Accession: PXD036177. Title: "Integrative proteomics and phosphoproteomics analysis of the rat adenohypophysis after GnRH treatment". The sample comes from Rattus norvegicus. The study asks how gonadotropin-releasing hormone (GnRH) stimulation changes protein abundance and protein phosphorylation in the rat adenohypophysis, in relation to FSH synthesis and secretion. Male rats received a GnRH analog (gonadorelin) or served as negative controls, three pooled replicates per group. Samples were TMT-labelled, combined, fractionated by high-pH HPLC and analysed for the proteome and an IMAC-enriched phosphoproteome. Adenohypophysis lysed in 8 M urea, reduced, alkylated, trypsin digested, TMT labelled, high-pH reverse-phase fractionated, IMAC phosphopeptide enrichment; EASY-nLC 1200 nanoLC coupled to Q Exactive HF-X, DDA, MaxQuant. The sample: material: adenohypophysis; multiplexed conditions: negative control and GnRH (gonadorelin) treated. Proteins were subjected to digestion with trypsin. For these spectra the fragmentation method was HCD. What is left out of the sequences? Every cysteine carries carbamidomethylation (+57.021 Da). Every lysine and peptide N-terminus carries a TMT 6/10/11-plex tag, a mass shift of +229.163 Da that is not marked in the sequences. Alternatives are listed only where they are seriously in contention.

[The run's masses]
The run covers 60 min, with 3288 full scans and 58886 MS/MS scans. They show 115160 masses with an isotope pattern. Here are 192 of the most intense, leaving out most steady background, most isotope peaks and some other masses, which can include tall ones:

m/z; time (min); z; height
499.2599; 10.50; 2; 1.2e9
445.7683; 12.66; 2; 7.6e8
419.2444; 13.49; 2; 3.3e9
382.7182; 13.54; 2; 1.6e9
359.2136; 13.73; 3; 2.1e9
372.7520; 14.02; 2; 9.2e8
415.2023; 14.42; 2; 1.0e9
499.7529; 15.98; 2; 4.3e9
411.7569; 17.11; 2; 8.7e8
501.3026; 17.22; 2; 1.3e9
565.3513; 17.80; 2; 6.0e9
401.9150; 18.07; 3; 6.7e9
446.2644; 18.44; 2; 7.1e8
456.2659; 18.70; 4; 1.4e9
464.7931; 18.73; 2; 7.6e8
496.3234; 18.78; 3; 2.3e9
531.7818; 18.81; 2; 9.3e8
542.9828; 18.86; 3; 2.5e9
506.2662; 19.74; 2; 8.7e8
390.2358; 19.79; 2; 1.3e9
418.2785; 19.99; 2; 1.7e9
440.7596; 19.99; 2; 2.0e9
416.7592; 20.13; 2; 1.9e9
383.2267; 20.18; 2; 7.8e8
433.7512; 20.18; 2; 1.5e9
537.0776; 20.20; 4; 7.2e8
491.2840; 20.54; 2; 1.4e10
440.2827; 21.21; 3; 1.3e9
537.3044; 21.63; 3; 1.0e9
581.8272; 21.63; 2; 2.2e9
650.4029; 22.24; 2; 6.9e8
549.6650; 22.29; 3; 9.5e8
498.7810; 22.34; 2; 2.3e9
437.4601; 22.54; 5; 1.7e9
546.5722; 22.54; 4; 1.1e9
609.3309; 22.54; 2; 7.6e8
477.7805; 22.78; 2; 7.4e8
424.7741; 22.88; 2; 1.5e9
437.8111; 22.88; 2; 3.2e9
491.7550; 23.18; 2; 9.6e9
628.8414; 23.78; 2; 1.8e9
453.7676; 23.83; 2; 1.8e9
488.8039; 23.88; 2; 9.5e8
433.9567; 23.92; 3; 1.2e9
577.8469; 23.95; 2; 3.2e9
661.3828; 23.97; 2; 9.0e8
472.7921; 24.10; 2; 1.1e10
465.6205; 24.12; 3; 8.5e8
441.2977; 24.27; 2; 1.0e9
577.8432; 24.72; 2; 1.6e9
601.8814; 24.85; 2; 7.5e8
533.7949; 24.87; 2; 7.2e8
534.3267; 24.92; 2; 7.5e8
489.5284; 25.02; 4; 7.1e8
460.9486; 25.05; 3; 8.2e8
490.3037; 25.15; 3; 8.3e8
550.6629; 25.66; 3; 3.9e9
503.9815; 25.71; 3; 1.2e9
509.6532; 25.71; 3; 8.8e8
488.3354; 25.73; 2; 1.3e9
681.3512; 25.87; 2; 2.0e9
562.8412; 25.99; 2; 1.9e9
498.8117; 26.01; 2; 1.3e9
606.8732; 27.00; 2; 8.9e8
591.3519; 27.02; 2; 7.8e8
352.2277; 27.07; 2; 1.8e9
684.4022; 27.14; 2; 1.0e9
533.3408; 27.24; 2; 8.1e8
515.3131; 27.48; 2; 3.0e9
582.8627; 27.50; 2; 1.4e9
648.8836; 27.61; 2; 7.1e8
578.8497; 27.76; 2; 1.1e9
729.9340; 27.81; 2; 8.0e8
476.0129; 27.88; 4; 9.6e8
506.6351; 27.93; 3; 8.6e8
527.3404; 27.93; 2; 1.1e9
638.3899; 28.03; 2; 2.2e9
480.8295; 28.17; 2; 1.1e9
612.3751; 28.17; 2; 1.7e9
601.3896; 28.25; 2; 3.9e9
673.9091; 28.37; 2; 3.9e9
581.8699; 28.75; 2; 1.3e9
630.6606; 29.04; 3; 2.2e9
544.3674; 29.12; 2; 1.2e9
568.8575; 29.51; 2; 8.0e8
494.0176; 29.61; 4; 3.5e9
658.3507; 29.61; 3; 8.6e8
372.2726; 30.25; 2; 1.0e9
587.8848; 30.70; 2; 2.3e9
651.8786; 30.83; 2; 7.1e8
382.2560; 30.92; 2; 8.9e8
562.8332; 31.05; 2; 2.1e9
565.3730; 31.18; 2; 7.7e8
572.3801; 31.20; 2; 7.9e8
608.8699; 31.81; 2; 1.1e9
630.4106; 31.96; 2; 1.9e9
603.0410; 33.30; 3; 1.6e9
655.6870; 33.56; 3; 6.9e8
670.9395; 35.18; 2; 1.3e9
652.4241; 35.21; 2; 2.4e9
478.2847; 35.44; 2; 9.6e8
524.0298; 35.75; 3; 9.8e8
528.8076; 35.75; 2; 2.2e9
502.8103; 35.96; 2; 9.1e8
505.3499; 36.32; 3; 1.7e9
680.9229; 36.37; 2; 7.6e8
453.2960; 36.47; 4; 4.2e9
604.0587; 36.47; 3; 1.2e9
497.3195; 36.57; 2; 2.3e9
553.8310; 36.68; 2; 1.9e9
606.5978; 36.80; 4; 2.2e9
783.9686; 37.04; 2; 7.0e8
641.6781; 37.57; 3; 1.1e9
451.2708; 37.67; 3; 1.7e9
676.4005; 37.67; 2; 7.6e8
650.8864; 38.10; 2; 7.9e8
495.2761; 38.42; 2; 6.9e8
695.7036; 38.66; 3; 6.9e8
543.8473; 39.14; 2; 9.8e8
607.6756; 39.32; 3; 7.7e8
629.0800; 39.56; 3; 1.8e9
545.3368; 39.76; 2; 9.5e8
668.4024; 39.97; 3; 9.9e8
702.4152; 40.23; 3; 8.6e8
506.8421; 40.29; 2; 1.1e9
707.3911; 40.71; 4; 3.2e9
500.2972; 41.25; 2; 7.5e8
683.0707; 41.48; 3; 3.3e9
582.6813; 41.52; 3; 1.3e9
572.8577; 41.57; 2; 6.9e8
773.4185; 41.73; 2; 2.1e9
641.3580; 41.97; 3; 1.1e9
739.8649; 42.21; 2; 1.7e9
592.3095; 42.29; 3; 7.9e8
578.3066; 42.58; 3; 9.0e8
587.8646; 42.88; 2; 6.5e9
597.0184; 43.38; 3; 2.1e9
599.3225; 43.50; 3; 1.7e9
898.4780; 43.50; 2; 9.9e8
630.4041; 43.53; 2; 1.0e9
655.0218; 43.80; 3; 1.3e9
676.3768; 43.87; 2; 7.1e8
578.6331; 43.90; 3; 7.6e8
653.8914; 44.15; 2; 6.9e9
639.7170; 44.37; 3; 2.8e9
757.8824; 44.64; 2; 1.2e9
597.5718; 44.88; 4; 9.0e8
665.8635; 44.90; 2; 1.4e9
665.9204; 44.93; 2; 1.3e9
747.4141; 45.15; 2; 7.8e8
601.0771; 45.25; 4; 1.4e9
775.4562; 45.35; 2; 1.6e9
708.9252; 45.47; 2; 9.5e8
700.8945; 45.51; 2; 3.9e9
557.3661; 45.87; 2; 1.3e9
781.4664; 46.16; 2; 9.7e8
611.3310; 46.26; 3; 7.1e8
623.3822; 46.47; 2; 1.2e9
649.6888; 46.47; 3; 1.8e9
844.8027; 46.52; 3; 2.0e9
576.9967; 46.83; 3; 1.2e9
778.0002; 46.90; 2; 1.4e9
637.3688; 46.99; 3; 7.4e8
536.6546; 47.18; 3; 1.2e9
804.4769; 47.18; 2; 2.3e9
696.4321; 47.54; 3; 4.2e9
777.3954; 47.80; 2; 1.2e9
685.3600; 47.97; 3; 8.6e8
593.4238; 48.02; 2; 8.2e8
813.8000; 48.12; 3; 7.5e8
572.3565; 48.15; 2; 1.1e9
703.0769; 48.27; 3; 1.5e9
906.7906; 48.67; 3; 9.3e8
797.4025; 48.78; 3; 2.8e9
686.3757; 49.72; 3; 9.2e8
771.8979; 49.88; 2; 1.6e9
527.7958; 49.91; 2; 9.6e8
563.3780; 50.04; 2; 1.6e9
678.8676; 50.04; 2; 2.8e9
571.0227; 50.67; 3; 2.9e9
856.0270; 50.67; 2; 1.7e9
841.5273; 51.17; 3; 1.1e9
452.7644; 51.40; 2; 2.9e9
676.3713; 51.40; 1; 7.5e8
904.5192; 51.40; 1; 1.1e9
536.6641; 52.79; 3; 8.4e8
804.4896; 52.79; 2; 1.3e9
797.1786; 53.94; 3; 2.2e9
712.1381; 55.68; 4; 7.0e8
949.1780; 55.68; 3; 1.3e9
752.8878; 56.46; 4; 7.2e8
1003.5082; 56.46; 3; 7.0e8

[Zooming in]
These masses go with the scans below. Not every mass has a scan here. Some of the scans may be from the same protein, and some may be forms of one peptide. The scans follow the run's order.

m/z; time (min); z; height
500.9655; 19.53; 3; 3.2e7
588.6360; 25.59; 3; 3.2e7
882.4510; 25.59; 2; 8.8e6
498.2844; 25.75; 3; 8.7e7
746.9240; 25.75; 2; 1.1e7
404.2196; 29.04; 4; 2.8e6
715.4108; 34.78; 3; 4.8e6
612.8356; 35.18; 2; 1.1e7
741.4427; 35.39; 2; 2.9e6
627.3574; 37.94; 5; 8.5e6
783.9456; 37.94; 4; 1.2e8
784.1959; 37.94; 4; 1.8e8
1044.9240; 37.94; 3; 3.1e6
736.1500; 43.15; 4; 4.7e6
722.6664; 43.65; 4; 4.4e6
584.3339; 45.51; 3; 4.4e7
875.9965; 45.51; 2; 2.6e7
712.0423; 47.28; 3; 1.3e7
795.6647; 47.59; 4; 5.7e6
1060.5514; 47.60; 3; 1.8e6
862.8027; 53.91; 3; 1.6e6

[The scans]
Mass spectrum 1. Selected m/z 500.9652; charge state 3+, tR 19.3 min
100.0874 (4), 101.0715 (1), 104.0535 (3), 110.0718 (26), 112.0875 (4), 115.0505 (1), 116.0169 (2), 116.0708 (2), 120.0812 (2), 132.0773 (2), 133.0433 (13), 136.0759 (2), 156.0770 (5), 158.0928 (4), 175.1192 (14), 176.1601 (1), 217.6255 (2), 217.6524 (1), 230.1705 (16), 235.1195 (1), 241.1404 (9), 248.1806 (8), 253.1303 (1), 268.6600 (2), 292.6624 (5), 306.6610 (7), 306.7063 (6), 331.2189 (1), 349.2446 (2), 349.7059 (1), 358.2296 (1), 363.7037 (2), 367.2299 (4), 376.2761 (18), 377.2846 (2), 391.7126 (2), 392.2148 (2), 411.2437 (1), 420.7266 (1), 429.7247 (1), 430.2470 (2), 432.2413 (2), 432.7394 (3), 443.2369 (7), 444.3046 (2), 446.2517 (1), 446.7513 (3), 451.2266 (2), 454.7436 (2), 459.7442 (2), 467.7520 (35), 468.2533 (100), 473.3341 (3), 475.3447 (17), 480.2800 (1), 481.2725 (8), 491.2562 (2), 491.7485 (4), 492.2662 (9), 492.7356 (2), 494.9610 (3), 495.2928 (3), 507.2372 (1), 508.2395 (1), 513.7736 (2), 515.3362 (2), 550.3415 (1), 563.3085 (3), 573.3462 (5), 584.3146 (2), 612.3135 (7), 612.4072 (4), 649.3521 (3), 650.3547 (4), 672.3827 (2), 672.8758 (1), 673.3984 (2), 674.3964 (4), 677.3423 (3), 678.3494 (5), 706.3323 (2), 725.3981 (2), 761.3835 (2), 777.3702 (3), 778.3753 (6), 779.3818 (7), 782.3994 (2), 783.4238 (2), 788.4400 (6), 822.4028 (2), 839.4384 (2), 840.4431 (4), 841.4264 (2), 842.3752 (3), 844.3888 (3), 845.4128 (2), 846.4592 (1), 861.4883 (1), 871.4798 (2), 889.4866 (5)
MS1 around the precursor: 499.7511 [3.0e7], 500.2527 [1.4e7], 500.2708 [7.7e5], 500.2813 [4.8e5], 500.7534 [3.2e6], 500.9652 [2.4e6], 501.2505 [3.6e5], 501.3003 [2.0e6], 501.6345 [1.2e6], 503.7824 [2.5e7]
Proposed peptide: TLETNTHVK
How sure: firm, 99%
Source protein: Tropomodulin 3 (Tmod3, F7F0R0)
What each peak is: 110.0718 immonium H; 230.1705 tag ion; 306.7063 y3 2+; 331.2189 b1; 376.2761 y1; 444.3046 b2; 475.3447 y2; 494.9610 p-H2O 3+; 495.2928 p-NH3 3+; 513.7736 b7 2+; 563.3085 b8 2+; 573.3462 b3; 612.4072 y3; 674.3964 b4; 788.4400 b5; 861.4883 a6; 871.4798 b6-H2O; 889.4866 b6

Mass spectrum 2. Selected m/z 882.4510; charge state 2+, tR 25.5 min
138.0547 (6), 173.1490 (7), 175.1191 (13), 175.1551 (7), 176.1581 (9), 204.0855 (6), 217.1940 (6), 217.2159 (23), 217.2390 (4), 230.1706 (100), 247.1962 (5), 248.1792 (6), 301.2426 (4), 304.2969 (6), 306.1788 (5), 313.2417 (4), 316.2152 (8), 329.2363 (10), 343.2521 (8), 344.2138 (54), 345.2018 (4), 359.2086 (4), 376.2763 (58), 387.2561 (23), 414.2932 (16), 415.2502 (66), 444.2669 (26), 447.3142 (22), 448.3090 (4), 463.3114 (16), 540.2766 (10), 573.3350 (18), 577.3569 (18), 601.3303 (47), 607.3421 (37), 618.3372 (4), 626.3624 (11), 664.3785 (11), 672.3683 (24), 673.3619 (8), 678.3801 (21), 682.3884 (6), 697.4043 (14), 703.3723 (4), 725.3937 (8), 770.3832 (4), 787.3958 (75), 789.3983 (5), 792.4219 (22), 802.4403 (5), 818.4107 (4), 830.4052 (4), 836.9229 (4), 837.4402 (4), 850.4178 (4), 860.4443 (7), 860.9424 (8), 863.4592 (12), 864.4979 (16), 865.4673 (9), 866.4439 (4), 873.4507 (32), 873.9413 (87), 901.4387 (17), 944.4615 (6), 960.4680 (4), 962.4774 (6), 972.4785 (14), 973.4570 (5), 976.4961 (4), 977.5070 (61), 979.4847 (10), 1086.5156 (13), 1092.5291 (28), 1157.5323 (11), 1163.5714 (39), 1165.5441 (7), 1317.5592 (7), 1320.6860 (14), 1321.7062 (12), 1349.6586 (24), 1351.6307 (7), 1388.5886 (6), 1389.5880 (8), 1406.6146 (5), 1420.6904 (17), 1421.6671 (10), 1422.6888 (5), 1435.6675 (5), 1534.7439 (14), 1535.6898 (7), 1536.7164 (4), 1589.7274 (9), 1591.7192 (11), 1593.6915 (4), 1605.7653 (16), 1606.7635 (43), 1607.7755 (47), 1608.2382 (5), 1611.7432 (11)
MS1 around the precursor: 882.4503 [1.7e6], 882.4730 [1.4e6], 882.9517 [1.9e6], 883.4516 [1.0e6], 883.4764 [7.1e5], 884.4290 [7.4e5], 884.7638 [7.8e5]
Proposed peptide: NAWADNANACAK
How sure: firm, 99%
Source protein: Phosphatidylinositol-3-phosphatase SAC1 (Sacm1l, Q9ES21)
What each peak is: 230.1706 tag ion; 316.2152 a1; 344.2138 b1; 376.2763 y1; 387.2561 a2; 415.2502 b2; 447.3142 y2; 573.3350 a3; 601.3303 b3; 607.3421 y3; 672.3683 b4; 678.3801 y4; 787.3958 b5; 792.4219 y5; 863.4592 y6; 873.4507 p-H2O 2+; 873.9413 p-NH3 2+; 901.4387 b6; 960.4680 y7-NH3; 972.4785 b7; 977.5070 y7; 1086.5156 b8; 1092.5291 y8; 1163.5714 y9; 1349.6586 y10; 1420.6904 y11

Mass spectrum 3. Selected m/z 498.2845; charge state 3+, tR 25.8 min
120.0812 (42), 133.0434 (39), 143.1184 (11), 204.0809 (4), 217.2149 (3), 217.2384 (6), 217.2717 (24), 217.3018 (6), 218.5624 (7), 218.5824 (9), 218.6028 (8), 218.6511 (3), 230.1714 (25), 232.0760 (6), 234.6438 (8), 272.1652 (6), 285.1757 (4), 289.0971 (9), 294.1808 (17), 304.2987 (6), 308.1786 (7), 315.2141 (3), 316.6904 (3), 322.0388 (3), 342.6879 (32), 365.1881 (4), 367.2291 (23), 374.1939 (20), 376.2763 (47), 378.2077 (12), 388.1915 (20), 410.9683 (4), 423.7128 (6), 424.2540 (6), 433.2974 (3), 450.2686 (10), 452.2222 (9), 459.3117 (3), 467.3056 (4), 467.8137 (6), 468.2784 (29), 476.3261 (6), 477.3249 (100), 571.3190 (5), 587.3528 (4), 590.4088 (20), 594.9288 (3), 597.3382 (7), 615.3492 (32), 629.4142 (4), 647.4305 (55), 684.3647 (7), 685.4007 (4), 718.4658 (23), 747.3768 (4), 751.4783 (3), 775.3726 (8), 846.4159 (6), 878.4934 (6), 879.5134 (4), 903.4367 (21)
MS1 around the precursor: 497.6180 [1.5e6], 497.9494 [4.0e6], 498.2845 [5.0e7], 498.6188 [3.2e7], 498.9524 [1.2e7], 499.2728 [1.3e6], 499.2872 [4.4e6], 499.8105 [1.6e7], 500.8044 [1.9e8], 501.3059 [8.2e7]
Proposed peptide: HTFCAGLTK
How sure: firm, 99%
Source protein: Haptoglobin (Hp, P06866)
What each peak is: 120.0812 immonium F; 133.0434 immonium C(cam); 204.0809 int(CA-CO); 230.1714 tag ion; 232.0760 int(CA); 234.6438 b2 2+; 289.0971 int(CAG); 308.1786 b3 2+; 315.2141 y4-H2O 2+; 367.2291 b1; 376.2763 y1; 388.1915 b4 2+; 423.7128 b5 2+; 450.2686 b2-H2O; 452.2222 b6 2+; 459.3117 y2-H2O; 468.2784 b2; 477.3249 y2; 587.3528 a3; 590.4088 y3; 597.3382 b3-H2O; 615.3492 b3; 629.4142 y4-H2O; 647.4305 y4; 718.4658 y5; 775.3726 b4; 846.4159 b5; 878.4934 y6; 903.4367 b6

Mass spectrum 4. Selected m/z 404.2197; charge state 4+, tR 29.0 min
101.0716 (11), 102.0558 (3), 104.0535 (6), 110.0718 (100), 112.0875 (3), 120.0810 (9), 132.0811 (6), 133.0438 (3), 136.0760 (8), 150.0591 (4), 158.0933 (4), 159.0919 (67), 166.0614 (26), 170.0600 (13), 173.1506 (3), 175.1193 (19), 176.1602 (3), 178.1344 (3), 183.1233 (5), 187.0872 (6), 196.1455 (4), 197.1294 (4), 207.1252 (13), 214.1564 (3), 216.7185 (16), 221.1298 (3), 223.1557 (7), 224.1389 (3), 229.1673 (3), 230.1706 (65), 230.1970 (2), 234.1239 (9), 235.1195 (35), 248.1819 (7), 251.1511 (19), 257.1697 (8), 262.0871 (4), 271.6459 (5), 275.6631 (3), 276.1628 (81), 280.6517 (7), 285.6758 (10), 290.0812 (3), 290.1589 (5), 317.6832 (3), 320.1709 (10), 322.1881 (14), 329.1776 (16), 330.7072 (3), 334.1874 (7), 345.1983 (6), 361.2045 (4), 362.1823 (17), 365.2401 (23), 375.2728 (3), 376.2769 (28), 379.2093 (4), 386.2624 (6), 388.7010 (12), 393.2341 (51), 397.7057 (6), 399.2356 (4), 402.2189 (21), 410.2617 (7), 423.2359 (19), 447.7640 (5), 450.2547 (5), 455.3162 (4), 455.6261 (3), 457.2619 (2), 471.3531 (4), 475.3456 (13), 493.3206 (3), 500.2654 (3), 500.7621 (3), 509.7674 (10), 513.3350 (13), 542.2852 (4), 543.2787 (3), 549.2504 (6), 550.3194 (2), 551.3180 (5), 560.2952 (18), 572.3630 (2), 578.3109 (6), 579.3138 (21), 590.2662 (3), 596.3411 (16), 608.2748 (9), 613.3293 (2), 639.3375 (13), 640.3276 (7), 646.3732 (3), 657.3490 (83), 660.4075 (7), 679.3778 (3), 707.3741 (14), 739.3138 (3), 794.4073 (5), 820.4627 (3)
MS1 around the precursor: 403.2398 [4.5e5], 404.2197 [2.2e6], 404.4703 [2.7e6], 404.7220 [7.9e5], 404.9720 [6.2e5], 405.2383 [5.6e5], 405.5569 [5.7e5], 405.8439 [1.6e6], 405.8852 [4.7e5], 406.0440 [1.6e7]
Proposed peptide: YWQIHPHTFR
How sure: firm, 99%
Source protein: Decorin (Dcn, Q01129)
What each peak is: 101.0716 immonium Q; 110.0718 immonium H; 112.0875 immonium R-NH3; 120.0810 immonium F; 136.0760 immonium Y; 158.0933 y1-NH3; 159.0919 immonium W; 175.1193 y1; 207.1252 int(HP-CO); 223.1557 int(IH-CO); 230.1706 tag ion; 235.1195 int(HP); 251.1511 int(IH); 271.6459 y4-H2O 2+; 280.6517 y4 2+; 320.1709 y5-H2O 2+; 322.1881 y2; 329.1776 y5 2+; 365.2401 a1; 379.2093 int(QIH); 388.7010 y6-H2O 2+; 393.2341 b1; 397.7057 y6 2+; 423.2359 y3; 509.7674 y8-NH3 2+; 542.2852 y4-H2O; 551.3180 a2; 560.2952 y4; 579.3138 b2; 639.3375 y5-H2O; 640.3276 y5-NH3; 657.3490 y5; 679.3778 a3; 707.3741 b3; 794.4073 y6; 820.4627 b4

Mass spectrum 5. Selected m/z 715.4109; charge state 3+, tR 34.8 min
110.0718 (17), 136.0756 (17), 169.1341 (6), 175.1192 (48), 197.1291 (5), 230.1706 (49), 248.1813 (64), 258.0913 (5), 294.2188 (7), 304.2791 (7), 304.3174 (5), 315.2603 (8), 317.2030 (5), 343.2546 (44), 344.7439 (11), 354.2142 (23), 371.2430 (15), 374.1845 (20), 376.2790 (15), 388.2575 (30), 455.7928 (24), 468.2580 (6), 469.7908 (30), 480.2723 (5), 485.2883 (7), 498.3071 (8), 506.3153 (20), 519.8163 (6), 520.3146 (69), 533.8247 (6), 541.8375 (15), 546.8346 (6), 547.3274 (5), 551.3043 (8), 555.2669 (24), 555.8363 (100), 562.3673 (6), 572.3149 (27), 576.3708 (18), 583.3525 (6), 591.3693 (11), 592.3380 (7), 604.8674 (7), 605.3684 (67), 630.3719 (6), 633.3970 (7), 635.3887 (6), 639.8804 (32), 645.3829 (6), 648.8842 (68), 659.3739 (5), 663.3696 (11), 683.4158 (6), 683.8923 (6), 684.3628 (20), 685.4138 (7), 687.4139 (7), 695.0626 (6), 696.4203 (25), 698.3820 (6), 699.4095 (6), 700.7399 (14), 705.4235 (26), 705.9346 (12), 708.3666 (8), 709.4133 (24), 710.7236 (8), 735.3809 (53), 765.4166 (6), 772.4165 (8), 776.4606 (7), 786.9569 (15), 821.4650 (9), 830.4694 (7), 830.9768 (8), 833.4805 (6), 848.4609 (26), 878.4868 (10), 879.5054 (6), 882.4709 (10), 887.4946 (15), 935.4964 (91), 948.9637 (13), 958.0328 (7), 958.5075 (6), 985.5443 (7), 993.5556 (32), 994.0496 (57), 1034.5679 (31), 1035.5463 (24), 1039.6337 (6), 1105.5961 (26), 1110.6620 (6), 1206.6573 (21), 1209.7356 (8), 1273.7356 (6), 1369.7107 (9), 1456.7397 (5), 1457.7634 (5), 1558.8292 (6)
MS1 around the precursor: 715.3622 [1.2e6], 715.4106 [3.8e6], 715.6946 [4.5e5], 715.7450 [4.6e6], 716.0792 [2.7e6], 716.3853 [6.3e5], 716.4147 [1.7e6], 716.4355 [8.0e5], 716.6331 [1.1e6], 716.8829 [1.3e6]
Proposed peptide: KTSYTAVSLYSNPVR
How sure: firm, 99%
Source protein: Decorin (Dcn, Q01129)
What each peak is: 136.0756 immonium Y; 169.1341 int(PV-CO); 175.1192 y1; 197.1291 int(PV); 230.1706 tag ion; 294.2188 b1 2+; 344.7439 b2 2+; 354.2142 y3-NH3; 371.2430 y3; 388.2575 b3 2+; 468.2580 y8 2+; 469.7908 b4 2+; 485.2883 y4; 520.3146 b5 2+; 546.8346 b6-H2O 2+; 547.3274 b6-NH3 2+; 555.8363 b6 2+; 572.3149 y5; 605.3684 b7 2+; 639.8804 b8-H2O 2+; 648.8842 b8 2+; 696.4203 b9-H2O 2+; 705.4235 b9 2+; 709.4133 p-H2O 3+; 735.3809 y6; 786.9569 b10 2+; 821.4650 b11-H2O 2+; 830.4694 b11 2+; 830.9768 b11 2+ isotope; 848.4609 y7; 878.4868 b12-H2O 2+; 887.4946 b12 2+; 935.4964 y8; 985.5443 b14 2+; 1034.5679 y9; 1039.6337 b5; 1105.5961 y10; 1110.6620 b6; 1206.6573 y11; 1209.7356 b7; 1369.7107 y12; 1456.7397 y13

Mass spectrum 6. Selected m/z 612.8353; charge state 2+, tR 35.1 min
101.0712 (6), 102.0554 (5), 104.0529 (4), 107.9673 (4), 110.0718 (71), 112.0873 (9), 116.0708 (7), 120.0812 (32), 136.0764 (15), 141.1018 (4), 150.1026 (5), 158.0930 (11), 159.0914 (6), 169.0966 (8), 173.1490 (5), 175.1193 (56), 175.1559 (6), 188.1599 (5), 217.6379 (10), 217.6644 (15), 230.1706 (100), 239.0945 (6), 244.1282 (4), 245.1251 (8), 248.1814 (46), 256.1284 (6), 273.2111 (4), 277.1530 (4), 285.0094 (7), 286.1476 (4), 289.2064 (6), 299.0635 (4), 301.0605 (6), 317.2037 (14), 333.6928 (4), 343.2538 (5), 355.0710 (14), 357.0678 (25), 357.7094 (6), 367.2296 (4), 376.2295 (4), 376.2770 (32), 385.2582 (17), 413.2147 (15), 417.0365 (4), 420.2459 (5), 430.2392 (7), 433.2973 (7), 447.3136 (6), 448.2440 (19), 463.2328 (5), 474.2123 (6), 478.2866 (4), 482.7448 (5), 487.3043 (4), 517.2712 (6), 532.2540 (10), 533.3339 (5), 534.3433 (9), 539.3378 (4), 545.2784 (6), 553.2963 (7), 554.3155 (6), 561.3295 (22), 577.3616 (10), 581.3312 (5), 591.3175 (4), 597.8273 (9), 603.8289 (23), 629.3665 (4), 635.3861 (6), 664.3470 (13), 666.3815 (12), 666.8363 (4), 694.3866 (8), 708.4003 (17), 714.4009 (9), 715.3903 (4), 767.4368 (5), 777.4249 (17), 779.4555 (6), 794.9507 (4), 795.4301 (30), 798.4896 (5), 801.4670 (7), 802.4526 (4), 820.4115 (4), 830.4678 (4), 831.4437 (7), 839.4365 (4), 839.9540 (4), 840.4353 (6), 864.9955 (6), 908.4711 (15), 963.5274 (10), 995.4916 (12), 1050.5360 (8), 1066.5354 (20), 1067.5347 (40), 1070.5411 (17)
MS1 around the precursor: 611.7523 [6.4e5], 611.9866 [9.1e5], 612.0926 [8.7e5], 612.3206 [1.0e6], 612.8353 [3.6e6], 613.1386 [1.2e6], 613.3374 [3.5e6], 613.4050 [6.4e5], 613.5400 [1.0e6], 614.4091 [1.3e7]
Proposed peptide: SMIFSPASR
How sure: firm, 99%
Source protein: Stromal interaction molecule 2 (Stim2, A0A8I6A6S4)
What each peak is: 104.0529 immonium M; 112.0873 immonium R-NH3; 120.0812 immonium F; 158.0930 y1-NH3; 175.1193 y1; 230.1706 tag ion; 245.1251 y2-NH3; 256.1284 int(SPA); 289.2064 a1; 317.2037 b1; 413.2147 y4-NH3; 420.2459 a2; 430.2392 y4; 448.2440 b2; 517.2712 y5; 533.3339 a3; 561.3295 b3; 603.8289 p-H2O 2+; 664.3470 y6; 708.4003 b4; 767.4368 a5; 777.4249 y7; 795.4301 b5; 908.4711 y8; 963.5274 b7; 1050.5360 b8

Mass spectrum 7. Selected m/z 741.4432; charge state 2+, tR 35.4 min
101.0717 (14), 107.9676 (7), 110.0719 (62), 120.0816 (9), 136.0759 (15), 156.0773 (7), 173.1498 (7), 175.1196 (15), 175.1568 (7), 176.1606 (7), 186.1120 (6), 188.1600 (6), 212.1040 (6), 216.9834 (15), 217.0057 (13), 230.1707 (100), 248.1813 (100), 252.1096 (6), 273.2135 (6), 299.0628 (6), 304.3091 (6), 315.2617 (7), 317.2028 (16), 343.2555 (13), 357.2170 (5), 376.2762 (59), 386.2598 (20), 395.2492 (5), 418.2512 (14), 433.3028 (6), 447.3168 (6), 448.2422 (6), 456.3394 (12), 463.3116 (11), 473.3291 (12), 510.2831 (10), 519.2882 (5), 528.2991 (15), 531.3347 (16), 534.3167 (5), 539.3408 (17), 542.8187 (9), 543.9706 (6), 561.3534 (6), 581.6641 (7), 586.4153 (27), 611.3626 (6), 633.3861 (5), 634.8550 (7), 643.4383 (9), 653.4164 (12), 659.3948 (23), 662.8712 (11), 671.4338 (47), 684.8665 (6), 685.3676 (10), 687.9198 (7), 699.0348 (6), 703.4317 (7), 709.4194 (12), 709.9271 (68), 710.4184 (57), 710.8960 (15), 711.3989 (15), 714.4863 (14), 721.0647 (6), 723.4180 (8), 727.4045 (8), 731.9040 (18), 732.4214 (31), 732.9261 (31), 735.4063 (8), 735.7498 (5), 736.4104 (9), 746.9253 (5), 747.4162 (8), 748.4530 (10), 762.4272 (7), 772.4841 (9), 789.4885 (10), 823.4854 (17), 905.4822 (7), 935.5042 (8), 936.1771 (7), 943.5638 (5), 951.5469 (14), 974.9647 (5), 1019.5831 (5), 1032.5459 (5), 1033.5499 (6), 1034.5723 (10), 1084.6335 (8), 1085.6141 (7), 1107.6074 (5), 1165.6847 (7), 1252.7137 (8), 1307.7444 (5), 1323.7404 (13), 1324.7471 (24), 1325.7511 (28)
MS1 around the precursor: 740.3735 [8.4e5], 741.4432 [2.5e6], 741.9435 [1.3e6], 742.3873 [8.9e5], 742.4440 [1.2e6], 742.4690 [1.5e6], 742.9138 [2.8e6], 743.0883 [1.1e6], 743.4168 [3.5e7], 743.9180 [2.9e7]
Proposed peptide: STIQLGNYK
How sure: firm, 99%
Source protein: Decorin (Dcn, Q01129)
What each peak is: 101.0717 immonium Q; 136.0759 immonium Y; 230.1707 tag ion; 317.2028 b1; 376.2762 y1; 418.2512 b2; 531.3347 b3; 539.3408 y2; 659.3948 b4; 732.9261 p-NH3 2+; 772.4841 b5; 823.4854 y5; 951.5469 y6; 1165.6847 y8

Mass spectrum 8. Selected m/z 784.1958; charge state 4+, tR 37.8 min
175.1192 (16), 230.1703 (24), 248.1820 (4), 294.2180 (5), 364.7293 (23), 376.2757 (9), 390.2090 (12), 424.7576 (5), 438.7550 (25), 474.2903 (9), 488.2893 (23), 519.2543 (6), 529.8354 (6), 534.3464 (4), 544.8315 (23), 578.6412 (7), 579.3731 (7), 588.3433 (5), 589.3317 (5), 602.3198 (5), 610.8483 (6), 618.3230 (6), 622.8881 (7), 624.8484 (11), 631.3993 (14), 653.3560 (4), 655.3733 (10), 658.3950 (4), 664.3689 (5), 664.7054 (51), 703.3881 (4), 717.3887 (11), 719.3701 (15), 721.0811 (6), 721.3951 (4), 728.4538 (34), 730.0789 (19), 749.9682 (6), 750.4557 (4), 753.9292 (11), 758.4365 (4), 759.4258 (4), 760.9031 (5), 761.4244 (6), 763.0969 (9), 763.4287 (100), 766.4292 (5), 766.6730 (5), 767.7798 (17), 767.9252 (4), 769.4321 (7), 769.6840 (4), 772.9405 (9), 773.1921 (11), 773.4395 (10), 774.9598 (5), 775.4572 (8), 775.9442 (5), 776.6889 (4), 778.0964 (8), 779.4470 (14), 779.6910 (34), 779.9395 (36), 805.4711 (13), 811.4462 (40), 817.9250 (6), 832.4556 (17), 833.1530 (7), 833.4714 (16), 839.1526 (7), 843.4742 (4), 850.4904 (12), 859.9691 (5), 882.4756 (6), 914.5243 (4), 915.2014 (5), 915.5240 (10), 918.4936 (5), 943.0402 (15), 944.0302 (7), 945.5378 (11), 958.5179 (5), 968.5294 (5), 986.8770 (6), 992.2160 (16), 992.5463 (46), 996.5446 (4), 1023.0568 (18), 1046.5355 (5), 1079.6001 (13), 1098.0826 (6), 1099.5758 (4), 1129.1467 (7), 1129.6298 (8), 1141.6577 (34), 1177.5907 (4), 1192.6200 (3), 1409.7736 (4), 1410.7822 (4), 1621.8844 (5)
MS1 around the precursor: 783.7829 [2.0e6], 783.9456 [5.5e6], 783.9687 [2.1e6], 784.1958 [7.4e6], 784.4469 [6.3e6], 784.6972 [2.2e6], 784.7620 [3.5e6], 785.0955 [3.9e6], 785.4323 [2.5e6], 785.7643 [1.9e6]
Proposed peptide: KCEVLCGQSNKPVILTVEQSR via the M+1 peak
How sure: firm, 99%
Source protein: Transmembrane 9 superfamily member 4 (Tm9sf4, Q4KLL4)
What each peak is: 175.1192 y1; 230.1703 tag ion; 294.2180 b1 2+; 390.2090 y3; 438.7550 b3 2+; 488.2893 b4 2+; 519.2543 y4; 544.8315 b5 2+; 618.3230 y5; 624.8484 b6 2+; 653.3560 b7 2+; 664.7054 b11 3+; 717.3887 b8 2+; 719.3701 y6; 730.0789 b13 3+; 749.9682 y11 2+; 760.9031 b9 2+; 767.7798 b14 3+; 779.4470 p-H2O 4+; 779.6910 p-NH3 4+; 779.9395 p-NH3 4+ isotope; 805.4711 b15 3+; 817.9250 b10 2+; 832.4556 y7; 839.1526 b16 3+; 850.4904 y13 2+; 914.5243 y14 2+; 943.0402 y15 2+; 945.5378 y8; 986.8770 b20 3+; 996.5446 b11 2+; 1023.0568 y16 2+; 1079.6001 y17 2+; 1129.1467 y18 2+; 1141.6577 y10

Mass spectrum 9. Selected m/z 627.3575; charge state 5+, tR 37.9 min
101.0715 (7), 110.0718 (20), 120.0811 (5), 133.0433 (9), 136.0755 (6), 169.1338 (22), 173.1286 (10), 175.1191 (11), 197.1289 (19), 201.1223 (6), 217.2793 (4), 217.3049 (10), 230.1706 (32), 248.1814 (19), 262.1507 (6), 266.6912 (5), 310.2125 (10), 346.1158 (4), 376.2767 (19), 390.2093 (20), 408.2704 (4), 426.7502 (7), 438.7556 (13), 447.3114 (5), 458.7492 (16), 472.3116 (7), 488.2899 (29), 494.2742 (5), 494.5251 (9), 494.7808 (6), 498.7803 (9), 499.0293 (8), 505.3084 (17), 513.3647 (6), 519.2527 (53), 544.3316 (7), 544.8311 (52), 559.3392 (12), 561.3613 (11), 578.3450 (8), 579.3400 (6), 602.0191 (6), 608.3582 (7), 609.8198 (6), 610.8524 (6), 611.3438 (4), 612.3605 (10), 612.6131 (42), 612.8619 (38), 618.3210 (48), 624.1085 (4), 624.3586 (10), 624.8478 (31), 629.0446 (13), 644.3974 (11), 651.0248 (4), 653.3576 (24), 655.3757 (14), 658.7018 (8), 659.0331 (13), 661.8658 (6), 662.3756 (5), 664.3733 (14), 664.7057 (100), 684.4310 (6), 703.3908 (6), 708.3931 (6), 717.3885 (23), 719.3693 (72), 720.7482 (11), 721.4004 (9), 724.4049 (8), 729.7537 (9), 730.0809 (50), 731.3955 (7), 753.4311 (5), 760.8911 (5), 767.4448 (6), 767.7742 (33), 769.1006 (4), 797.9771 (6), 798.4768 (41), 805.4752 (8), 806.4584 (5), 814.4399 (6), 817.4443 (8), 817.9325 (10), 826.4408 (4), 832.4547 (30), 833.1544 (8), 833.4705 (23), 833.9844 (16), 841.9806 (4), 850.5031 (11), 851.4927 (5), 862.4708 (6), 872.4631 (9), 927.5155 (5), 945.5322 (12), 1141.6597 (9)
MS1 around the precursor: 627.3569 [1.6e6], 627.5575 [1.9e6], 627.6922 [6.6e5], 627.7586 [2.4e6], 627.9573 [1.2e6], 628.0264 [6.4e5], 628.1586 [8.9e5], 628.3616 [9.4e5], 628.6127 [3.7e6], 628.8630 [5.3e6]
Proposed peptide: KCEVLCGQSNKPVILTVEQSR
How sure: firm, 99%
Source protein: Transmembrane 9 superfamily member 4 (Tm9sf4, Q4KLL4)
What each peak is: 101.0715 immonium Q; 133.0433 immonium C(cam); 169.1338 int(PV-CO); 173.1286 int(TV-CO); 175.1191 y1; 197.1289 int(PV); 201.1223 int(TV); 230.1706 tag ion; 262.1507 y2; 310.2125 int(PVI); 346.1158 int(CGQ); 390.2093 y3; 438.7556 b3 2+; 472.3116 int(NK); 488.2899 b4 2+; 519.2527 y4; 544.8311 b5 2+; 559.3392 int(SNK); 618.3210 y5; 624.8478 b6 2+; 653.3576 b7 2+; 664.7057 b11 3+; 717.3885 b8 2+; 719.3693 y6; 730.0809 b13 3+; 767.7742 b14 3+; 797.9771 y12-H2O 2+; 798.4768 y12-NH3 2+; 805.4752 b15 3+; 814.4399 y7-H2O; 817.9325 b10 2+; 832.4547 y7; 841.9806 y13-NH3 2+; 850.5031 y13 2+; 945.5322 y8; 1141.6597 y10

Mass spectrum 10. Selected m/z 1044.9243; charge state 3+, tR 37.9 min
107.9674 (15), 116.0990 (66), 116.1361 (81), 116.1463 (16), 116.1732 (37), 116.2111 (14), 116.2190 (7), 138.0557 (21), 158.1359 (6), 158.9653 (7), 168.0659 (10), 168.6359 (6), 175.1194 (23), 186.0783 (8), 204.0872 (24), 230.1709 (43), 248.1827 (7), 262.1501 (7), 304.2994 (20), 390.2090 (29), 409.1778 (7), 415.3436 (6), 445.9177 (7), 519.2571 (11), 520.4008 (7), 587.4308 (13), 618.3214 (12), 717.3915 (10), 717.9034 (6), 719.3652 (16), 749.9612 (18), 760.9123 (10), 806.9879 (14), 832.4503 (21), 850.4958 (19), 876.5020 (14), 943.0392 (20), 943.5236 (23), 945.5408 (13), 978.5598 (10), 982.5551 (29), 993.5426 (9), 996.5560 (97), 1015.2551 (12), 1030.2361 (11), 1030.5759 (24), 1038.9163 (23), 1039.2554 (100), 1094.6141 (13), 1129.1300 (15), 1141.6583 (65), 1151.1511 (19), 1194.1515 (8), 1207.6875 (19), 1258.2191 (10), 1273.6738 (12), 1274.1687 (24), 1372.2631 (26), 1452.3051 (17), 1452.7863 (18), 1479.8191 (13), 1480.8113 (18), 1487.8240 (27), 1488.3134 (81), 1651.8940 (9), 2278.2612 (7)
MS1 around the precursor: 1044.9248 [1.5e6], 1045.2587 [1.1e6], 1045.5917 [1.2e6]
The same neutral mass as scan 9, at another charge and at about the same time. Recurring here: that scan's y3, y4, y5, y6, y7, y8, y10 and y13 2+.
Proposed peptide: KCEVLCGQSNKPVILTVEQSR
How sure: firm, 99%
Source protein: Transmembrane 9 superfamily member 4 (Tm9sf4, Q4KLL4)
What each peak is: 175.1194 y1; 230.1709 tag ion; 262.1501 y2; 390.2090 y3; 519.2571 y4; 587.4308 b1; 618.3214 y5; 717.3915 b8 2+; 719.3652 y6; 749.9612 y11 2+; 760.9123 b9 2+; 806.9879 y12 2+; 832.4503 y7; 850.4958 y13 2+; 876.5020 b3; 943.0392 y15 2+; 945.5408 y8; 996.5560 b11 2+; 1038.9163 p-H2O 3+; 1039.2554 p-NH3 3+; 1094.6141 b13 2+; 1129.1300 y18 2+; 1141.6583 y10; 1151.1511 b14 2+; 1207.6875 b15 2+; 1258.2191 b16 2+; 1273.6738 y20 2+; 1274.1687 y20 2+ isotope; 1372.2631 b18 2+; 1479.8191 b20 2+

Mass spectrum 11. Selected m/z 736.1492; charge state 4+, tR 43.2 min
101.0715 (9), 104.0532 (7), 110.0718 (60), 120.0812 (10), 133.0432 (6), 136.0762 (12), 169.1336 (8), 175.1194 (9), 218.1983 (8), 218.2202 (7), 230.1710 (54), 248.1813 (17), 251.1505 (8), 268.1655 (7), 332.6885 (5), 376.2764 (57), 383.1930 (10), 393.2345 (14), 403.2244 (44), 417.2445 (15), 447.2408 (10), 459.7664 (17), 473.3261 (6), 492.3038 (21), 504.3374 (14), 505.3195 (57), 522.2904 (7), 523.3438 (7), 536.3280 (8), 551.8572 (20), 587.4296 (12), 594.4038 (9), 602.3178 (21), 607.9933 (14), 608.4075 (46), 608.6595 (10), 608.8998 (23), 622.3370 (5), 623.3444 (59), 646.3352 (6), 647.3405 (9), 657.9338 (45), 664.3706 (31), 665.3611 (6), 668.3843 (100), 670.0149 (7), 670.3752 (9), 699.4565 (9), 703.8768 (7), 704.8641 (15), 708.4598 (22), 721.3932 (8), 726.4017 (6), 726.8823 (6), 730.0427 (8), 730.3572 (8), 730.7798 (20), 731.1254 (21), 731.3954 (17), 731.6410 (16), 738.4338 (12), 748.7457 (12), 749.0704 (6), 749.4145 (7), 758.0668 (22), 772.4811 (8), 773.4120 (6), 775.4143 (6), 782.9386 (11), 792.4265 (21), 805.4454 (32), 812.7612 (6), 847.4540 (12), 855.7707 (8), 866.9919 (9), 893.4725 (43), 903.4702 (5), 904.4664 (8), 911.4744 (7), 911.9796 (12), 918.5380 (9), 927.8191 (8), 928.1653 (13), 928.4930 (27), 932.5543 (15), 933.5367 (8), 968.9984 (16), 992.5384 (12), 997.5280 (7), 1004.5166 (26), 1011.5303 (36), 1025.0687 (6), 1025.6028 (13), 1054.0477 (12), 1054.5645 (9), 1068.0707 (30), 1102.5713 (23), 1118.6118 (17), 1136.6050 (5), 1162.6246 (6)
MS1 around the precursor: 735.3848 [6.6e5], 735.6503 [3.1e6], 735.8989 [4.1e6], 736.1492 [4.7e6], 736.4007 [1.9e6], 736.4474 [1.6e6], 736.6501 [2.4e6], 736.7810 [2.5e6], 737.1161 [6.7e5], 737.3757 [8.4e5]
Proposed peptide: YVMLPVADQEKCELHYEK via the M+2 peak
How sure: firm, 99%
Source protein: Haptoglobin (Hp, P06866)
What each peak is: 101.0715 immonium Q; 104.0532 immonium M; 110.0718 immonium H; 133.0432 immonium C(cam); 136.0762 immonium Y; 230.1710 tag ion; 251.1505 int(LH); 268.1655 int(PVA); 376.2764 y1; 383.1930 int(PVAD); 393.2345 b1; 403.2244 y4 2+; 459.7664 y5 2+; 492.3038 b2; 505.3195 y2; 522.2904 y8 3+; 607.9933 y10 3+; 623.3444 b3; 646.3352 y11 3+; 647.3405 int(EKC); 668.3843 y3; 670.0149 y12 3+; 731.3954 p-NH3 4+; 731.6410 p-NH3 4+ isotope; 758.0668 b15 3+; 782.9386 y8 2+; 805.4454 y4; 847.4540 y9 2+; 866.9919 b11 2+; 911.4744 y10 2+; 911.9796 y10 2+ isotope; 918.5380 y5; 932.5543 b6; 968.9984 y11 2+; 1004.5166 y12 2+; 1011.5303 b13 2+; 1054.0477 y13 2+; 1068.0707 b14 2+; 1102.5713 y14 2+; 1118.6118 b8; 1136.6050 b15 2+

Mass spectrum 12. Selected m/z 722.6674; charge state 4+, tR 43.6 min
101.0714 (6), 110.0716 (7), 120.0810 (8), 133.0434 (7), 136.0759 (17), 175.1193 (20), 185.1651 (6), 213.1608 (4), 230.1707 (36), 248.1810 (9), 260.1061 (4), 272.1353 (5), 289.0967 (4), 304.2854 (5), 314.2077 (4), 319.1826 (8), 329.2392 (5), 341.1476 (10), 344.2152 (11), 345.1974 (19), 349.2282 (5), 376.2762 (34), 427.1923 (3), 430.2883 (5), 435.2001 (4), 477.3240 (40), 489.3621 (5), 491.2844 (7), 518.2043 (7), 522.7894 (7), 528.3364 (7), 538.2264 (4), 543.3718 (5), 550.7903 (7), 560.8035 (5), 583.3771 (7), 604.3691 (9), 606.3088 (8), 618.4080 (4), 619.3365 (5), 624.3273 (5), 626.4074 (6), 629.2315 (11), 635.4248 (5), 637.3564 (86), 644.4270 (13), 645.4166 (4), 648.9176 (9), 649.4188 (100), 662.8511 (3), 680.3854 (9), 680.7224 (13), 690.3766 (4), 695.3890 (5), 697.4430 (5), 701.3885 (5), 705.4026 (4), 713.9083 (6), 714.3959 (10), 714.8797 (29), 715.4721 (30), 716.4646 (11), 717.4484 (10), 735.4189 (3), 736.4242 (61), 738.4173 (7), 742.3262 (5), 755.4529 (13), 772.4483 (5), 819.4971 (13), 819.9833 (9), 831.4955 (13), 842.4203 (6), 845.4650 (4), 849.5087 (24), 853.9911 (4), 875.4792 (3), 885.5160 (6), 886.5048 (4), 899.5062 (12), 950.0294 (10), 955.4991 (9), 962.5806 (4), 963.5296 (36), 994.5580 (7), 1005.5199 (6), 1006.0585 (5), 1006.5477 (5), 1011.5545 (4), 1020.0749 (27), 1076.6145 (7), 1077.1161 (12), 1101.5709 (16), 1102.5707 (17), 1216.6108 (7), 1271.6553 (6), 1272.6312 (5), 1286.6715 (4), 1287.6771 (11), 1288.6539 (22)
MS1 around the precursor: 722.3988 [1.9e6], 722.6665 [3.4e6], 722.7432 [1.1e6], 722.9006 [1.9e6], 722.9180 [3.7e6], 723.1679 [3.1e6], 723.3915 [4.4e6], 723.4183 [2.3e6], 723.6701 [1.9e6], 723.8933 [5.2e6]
Proposed peptide: VTLTAPQKPDQCQLLVCTK
How sure: firm, 99%
Source protein: TEN1 subunit of CST complex (Ten1, A0ABK0LG84)
What each peak is: 101.0714 immonium Q; 133.0434 immonium C(cam); 185.1651 int(LV-CO); 213.1608 int(LV); 230.1707 tag ion; 260.1061 int(VC); 289.0967 int(QC); 319.1826 y3 2+; 329.2392 b1; 341.1476 int(PDQ); 376.2762 y1; 430.2883 b2; 477.3240 y2; 543.3718 b3; 583.3771 int(PQK); 626.4074 b4-H2O; 637.3564 y3; 644.4270 b4; 649.4188 b8 2+; 697.4430 b5-H2O; 736.4242 y4; 755.4529 b10 2+; 819.4971 b11 2+; 831.4955 y5-H2O; 849.5087 y5; 899.5062 b12 2+; 963.5296 b13 2+; 1011.5545 b14-NH3 2+; 1020.0749 b14 2+; 1076.6145 b15 2+; 1077.1161 b15 2+ isotope
Apparently also in the isolation window: NFLINYYNR, 2+, precursor 723.39. Ions: 175.1193 y1; 491.2844 b2; 604.3691 b3; 717.4484 b4; 842.4203 y6; 955.4991 y7; 994.5580 b6; 1102.5707 y8

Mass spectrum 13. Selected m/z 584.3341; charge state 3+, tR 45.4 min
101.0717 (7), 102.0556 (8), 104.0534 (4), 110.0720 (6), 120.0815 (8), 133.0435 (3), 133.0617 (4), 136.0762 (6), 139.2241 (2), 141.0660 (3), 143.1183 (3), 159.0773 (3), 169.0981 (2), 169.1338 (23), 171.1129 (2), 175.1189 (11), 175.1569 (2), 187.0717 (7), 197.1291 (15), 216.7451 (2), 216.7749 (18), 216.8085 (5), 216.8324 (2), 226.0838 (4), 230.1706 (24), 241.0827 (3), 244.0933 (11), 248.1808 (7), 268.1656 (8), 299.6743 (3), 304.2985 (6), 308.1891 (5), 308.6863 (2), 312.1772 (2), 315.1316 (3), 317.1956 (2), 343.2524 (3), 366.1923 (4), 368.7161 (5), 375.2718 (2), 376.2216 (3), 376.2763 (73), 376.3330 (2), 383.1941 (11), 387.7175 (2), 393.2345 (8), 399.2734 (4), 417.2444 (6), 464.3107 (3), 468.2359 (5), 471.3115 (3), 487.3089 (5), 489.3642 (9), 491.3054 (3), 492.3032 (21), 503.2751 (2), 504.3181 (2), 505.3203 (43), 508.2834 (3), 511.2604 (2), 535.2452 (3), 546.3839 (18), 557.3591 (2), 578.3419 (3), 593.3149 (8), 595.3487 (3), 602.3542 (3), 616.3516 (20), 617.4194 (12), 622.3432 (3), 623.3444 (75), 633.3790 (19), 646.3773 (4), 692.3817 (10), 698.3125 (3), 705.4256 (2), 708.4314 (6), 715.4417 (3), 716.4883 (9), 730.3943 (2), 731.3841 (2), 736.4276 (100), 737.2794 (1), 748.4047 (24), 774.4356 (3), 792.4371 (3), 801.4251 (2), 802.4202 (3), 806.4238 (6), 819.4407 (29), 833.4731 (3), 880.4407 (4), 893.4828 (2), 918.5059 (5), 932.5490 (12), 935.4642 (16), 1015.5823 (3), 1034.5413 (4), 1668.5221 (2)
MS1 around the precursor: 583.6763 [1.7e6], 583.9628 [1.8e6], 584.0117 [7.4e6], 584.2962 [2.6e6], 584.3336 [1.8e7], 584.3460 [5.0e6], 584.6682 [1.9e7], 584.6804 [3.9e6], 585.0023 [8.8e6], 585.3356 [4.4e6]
Proposed peptide: YVMLPVADQEK
How sure: firm, 99%
Source protein: Haptoglobin (Hp, P06866)
What each peak is: 101.0717 immonium Q; 102.0556 immonium E; 104.0534 immonium M; 136.0762 immonium Y; 143.1183 int(VA-CO); 159.0773 int(AD-CO); 169.1338 int(PV-CO); 171.1129 int(VA); 187.0717 int(AD); 197.1291 int(PV); 230.1706 tag ion; 244.0933 int(DQ); 268.1656 int(PVA); 308.1891 y3-H2O 2+; 315.1316 int(ADQ); 317.1956 y3 2+; 366.1923 y4-NH3 2+; 376.2763 y1; 383.1941 int(PVAD); 393.2345 b1; 464.3107 a2; 487.3089 y2-H2O; 492.3032 b2; 505.3203 y2; 508.2834 y7 2+; 595.3487 a3; 616.3516 y3-NH3; 623.3444 b3; 633.3790 y3; 708.4314 a4; 730.3943 y4-H2O; 731.3841 y4-NH3; 736.4276 b4; 748.4047 y4; 801.4251 y5-H2O; 802.4202 y5-NH3; 819.4407 y5; 833.4731 b5; 918.5059 y6; 932.5490 b6

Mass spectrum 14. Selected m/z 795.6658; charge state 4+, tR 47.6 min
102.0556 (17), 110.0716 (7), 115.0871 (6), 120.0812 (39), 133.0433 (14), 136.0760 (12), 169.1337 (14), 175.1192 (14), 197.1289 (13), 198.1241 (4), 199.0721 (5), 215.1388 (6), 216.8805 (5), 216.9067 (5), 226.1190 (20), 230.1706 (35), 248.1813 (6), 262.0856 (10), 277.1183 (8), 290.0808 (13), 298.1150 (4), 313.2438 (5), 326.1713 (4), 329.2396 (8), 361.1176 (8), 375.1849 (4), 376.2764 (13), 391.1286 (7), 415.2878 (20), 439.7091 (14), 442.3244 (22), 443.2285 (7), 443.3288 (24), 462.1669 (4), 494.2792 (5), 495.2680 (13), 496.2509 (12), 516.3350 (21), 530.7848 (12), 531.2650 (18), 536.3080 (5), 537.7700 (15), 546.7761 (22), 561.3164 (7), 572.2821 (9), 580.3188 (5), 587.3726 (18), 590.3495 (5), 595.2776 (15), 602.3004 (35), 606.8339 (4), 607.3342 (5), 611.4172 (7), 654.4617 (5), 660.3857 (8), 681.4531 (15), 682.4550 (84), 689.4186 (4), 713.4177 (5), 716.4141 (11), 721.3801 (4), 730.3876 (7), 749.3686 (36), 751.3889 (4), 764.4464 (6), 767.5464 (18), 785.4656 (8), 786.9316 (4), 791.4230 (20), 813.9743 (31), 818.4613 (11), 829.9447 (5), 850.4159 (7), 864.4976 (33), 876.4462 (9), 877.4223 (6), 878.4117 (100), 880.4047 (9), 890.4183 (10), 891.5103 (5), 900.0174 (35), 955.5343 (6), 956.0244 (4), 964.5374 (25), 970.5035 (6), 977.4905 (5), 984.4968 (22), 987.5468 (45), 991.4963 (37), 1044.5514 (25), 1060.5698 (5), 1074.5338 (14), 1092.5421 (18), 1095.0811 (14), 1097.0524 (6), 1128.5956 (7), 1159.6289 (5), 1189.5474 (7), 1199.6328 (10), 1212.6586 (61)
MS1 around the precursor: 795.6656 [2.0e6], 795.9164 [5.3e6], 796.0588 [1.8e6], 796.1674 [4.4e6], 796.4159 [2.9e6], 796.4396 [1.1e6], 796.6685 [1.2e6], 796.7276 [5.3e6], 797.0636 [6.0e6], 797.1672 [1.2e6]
Proposed peptide: EGDAFELTCEATGKPQPVMVTWVR
How sure: firm, 99%
Source protein: Cell adhesion molecule 1 (Cadm1, Q6AYP5)
What each peak is: 102.0556 immonium E; 120.0812 immonium F; 133.0433 immonium C(cam); 169.1337 int(PV-CO); 175.1192 y1; 197.1289 int(PV); 198.1241 int(PQ-CO); 215.1388 int(LT); 226.1190 int(PQ); 230.1706 tag ion; 262.0856 int(TC); 277.1183 int(FE); 290.0808 int(CE); 361.1176 int(CEA); 391.1286 int(TCE); 415.2878 int(GK); 462.1669 int(TCEA); 494.2792 y8 2+; 516.3350 int(TGK); 531.2650 b3; 561.3164 y4; 587.3726 int(ATGK); 602.3004 b4; 606.8339 y10 2+; 607.3342 y10 2+ isotope; 660.3857 y5; 730.3876 y17 3+; 749.3686 b5; 785.4656 y11 2+; 791.4230 y6; 813.9743 y12 2+; 850.4159 a6; 864.4976 y13 2+; 878.4117 b6; 891.5103 y14-NH3 2+; 900.0174 y14 2+; 955.5343 y15-H2O 2+; 956.0244 y15-NH3 2+; 964.5374 y15 2+; 984.4968 b14 2+; 987.5468 y8; 991.4963 b7; 1044.5514 y16 2+; 1074.5338 b8-H2O; 1092.5421 b8; 1095.0811 y17 2+; 1097.0524 b16 2+; 1212.6586 y10

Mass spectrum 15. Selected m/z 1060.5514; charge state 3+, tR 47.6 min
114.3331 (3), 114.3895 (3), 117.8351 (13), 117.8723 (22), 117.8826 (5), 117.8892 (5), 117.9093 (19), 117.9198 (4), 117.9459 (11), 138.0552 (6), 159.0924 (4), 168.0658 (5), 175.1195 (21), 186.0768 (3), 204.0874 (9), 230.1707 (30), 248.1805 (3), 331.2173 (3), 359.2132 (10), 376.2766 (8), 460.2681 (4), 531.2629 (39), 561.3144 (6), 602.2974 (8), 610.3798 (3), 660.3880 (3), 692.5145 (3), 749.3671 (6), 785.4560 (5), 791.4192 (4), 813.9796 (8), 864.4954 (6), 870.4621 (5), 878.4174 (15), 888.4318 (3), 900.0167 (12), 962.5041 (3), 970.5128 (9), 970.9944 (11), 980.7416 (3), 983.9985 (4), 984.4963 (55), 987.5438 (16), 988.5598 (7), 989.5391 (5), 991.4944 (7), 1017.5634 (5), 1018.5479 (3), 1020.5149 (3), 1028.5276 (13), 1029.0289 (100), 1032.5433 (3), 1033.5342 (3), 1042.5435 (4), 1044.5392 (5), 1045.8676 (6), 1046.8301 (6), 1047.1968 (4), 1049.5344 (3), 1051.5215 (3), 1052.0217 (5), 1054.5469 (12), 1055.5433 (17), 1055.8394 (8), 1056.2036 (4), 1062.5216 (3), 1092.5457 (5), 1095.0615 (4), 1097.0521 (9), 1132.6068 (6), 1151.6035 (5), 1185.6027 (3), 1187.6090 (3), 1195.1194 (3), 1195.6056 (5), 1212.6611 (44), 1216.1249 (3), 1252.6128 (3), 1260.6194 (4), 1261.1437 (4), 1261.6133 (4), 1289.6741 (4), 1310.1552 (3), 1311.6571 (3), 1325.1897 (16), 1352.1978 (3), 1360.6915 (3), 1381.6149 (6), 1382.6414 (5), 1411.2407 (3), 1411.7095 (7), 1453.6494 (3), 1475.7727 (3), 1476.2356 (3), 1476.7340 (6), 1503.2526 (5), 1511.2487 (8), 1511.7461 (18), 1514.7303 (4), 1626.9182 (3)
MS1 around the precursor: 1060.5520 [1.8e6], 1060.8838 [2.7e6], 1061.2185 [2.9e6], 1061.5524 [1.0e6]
The same neutral mass as scan 14, in a different charge state and at about the same time. The peaks in common include that scan's y8, y10, y11 2+, y12 2+, y13 2+, y14 2+, y16 2+ and y17 2+.
Proposed peptide: EGDAFELTCEATGKPQPVMVTWVR
How sure: firm, 99%
Source protein: Cell adhesion molecule 1 (Cadm1, Q6AYP5)
What each peak is: 159.0924 immonium W; 175.1195 y1; 230.1707 tag ion; 331.2173 a1; 359.2132 b1; 460.2681 y3; 531.2629 b3; 561.3144 y4; 602.2974 b4; 660.3880 y5; 749.3671 b5; 785.4560 y11 2+; 791.4192 y6; 813.9796 y12 2+; 864.4954 y13 2+; 878.4174 b6; 900.0167 y14 2+; 970.5128 y8-NH3; 984.4963 b14 2+; 987.5438 y8; 991.4944 b7; 1044.5392 y16 2+; 1054.5469 p-H2O 3+; 1092.5457 b8; 1095.0615 y17 2+; 1097.0521 b16 2+; 1151.6035 y18 2+; 1195.1194 b18 2+; 1212.6611 y10; 1216.1249 y19 2+; 1260.6194 b19 2+; 1289.6741 y20 2+; 1310.1552 b20 2+; 1325.1897 y21 2+; 1352.1978 b21-NH3 2+; 1360.6915 b21 2+; 1381.6149 b10; 1411.2407 y23 2+; 1503.2526 b23 2+; 1626.9182 y12

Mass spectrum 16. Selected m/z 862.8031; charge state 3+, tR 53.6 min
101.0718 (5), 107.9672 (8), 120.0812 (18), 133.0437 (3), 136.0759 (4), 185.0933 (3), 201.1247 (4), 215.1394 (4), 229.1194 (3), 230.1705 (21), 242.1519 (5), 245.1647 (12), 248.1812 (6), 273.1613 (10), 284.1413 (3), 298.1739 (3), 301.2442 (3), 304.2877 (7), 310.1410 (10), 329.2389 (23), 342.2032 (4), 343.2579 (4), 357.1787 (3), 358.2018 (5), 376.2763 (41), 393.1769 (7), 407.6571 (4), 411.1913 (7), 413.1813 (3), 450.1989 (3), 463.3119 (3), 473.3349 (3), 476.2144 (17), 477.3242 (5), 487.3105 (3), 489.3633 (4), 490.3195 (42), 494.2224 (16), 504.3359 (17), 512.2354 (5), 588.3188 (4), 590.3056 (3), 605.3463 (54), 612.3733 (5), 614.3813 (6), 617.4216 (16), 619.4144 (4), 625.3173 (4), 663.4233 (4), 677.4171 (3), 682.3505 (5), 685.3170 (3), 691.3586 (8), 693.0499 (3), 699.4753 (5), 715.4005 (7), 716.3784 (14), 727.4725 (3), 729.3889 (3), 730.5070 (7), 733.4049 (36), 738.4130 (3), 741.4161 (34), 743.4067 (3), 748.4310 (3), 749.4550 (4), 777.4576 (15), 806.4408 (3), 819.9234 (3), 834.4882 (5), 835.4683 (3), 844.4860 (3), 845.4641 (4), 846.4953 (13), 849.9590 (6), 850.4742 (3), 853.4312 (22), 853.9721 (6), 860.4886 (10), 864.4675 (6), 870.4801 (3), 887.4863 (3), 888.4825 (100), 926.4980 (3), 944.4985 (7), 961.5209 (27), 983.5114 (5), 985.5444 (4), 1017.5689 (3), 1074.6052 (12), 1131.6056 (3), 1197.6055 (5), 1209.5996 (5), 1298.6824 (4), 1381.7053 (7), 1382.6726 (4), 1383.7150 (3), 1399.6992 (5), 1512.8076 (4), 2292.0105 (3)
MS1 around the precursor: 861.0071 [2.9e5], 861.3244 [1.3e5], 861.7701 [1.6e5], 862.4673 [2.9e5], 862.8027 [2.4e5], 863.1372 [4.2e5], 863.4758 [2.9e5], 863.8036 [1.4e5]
Proposed peptide: VPWEFPPDTTLLDLQN(+0.98)NK
How sure: firm, 98%
Source protein: Decorin (Dcn, Q01129)
What each peak is: 101.0718 immonium Q; 120.0812 immonium F; 201.1247 int(LD-CO); 215.1394 int(TL); 229.1194 int(LD); 230.1705 tag ion; 242.1519 int(LQ); 284.1413 int(PW); 301.2442 a1; 310.1410 int(PPD); 329.2389 b1; 342.2032 int(LLD); 357.1787 int(DLQ); 376.2763 y1; 411.1913 int(PPDT); 413.1813 int(PWE); 490.3195 y2; 512.2354 int(PPDTT); 588.3188 y3-NH3; 605.3463 y3; 612.3733 b3; 625.3173 int(PPDTTL); 716.3784 y4-NH3; 733.4049 y4; 741.4161 b4; 846.4953 y5; 849.9590 y13 2+; 860.4886 a5; 870.4801 b5-H2O; 888.4825 b5; 944.4985 y6-NH3; 961.5209 y6; 985.5444 b6; 1074.6052 y7; 1197.6055 b8; 1298.6824 b9; 1381.7053 b10-H2O; 1399.6992 b10; 1512.8076 b11

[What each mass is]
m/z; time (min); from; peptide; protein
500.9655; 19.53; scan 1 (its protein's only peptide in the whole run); TLETNTHVK; Tmod3 (rests on one peptide)
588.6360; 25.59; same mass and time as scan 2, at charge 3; NAWADNANACAK; Sacm1l
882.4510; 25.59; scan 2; NAWADNANACAK; Sacm1l
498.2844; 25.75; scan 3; HTFCAGLTK; Hp
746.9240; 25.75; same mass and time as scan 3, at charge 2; HTFCAGLTK; Hp
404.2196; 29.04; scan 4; YWQIHPHTFR; Dcn
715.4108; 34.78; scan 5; KTSYTAVSLYSNPVR; Dcn
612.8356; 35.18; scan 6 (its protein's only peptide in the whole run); SMIFSPASR; Stim2 (rests on one peptide)
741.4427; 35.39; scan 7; STIQLGNYK; Dcn
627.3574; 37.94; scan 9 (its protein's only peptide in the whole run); KCEVLCGQSNKPVILTVEQSR; Tm9sf4 (rests on one peptide)
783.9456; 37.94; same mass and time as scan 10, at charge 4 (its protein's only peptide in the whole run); KCEVLCGQSNKPVILTVEQSR; Tm9sf4 (rests on one peptide)
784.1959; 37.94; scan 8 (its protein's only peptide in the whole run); KCEVLCGQSNKPVILTVEQSR via the M+1 peak; Tm9sf4 (rests on one peptide)
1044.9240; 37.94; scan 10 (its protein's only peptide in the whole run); KCEVLCGQSNKPVILTVEQSR; Tm9sf4 (rests on one peptide)
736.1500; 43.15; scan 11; YVMLPVADQEKCELHYEK via the M+2 peak; Hp
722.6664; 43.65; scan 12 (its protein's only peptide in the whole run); VTLTAPQKPDQCQLLVCTK; Ten1 (rests on one peptide)
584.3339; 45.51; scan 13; YVMLPVADQEK; Hp
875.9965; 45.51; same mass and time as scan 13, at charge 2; YVMLPVADQEK; Hp
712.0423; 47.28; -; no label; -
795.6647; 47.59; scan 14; EGDAFELTCEATGKPQPVMVTWVR; Cadm1
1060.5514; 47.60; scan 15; EGDAFELTCEATGKPQPVMVTWVR; Cadm1
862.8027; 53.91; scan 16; VPWEFPPDTTLLDLQN(+0.98)NK; Dcn

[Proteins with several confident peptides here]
- Scans 3, 11 and 13: 3 peptides of Haptoglobin (Hp, P06866). These scans cover residues 239-256 and 278-286 of its 347 residues.
- Scans 4, 5, 7 and 16: 4 peptides of Decorin (Dcn, Q01129). These scans cover residues 70-87, 316-340 and 346-354 of its 354 residues.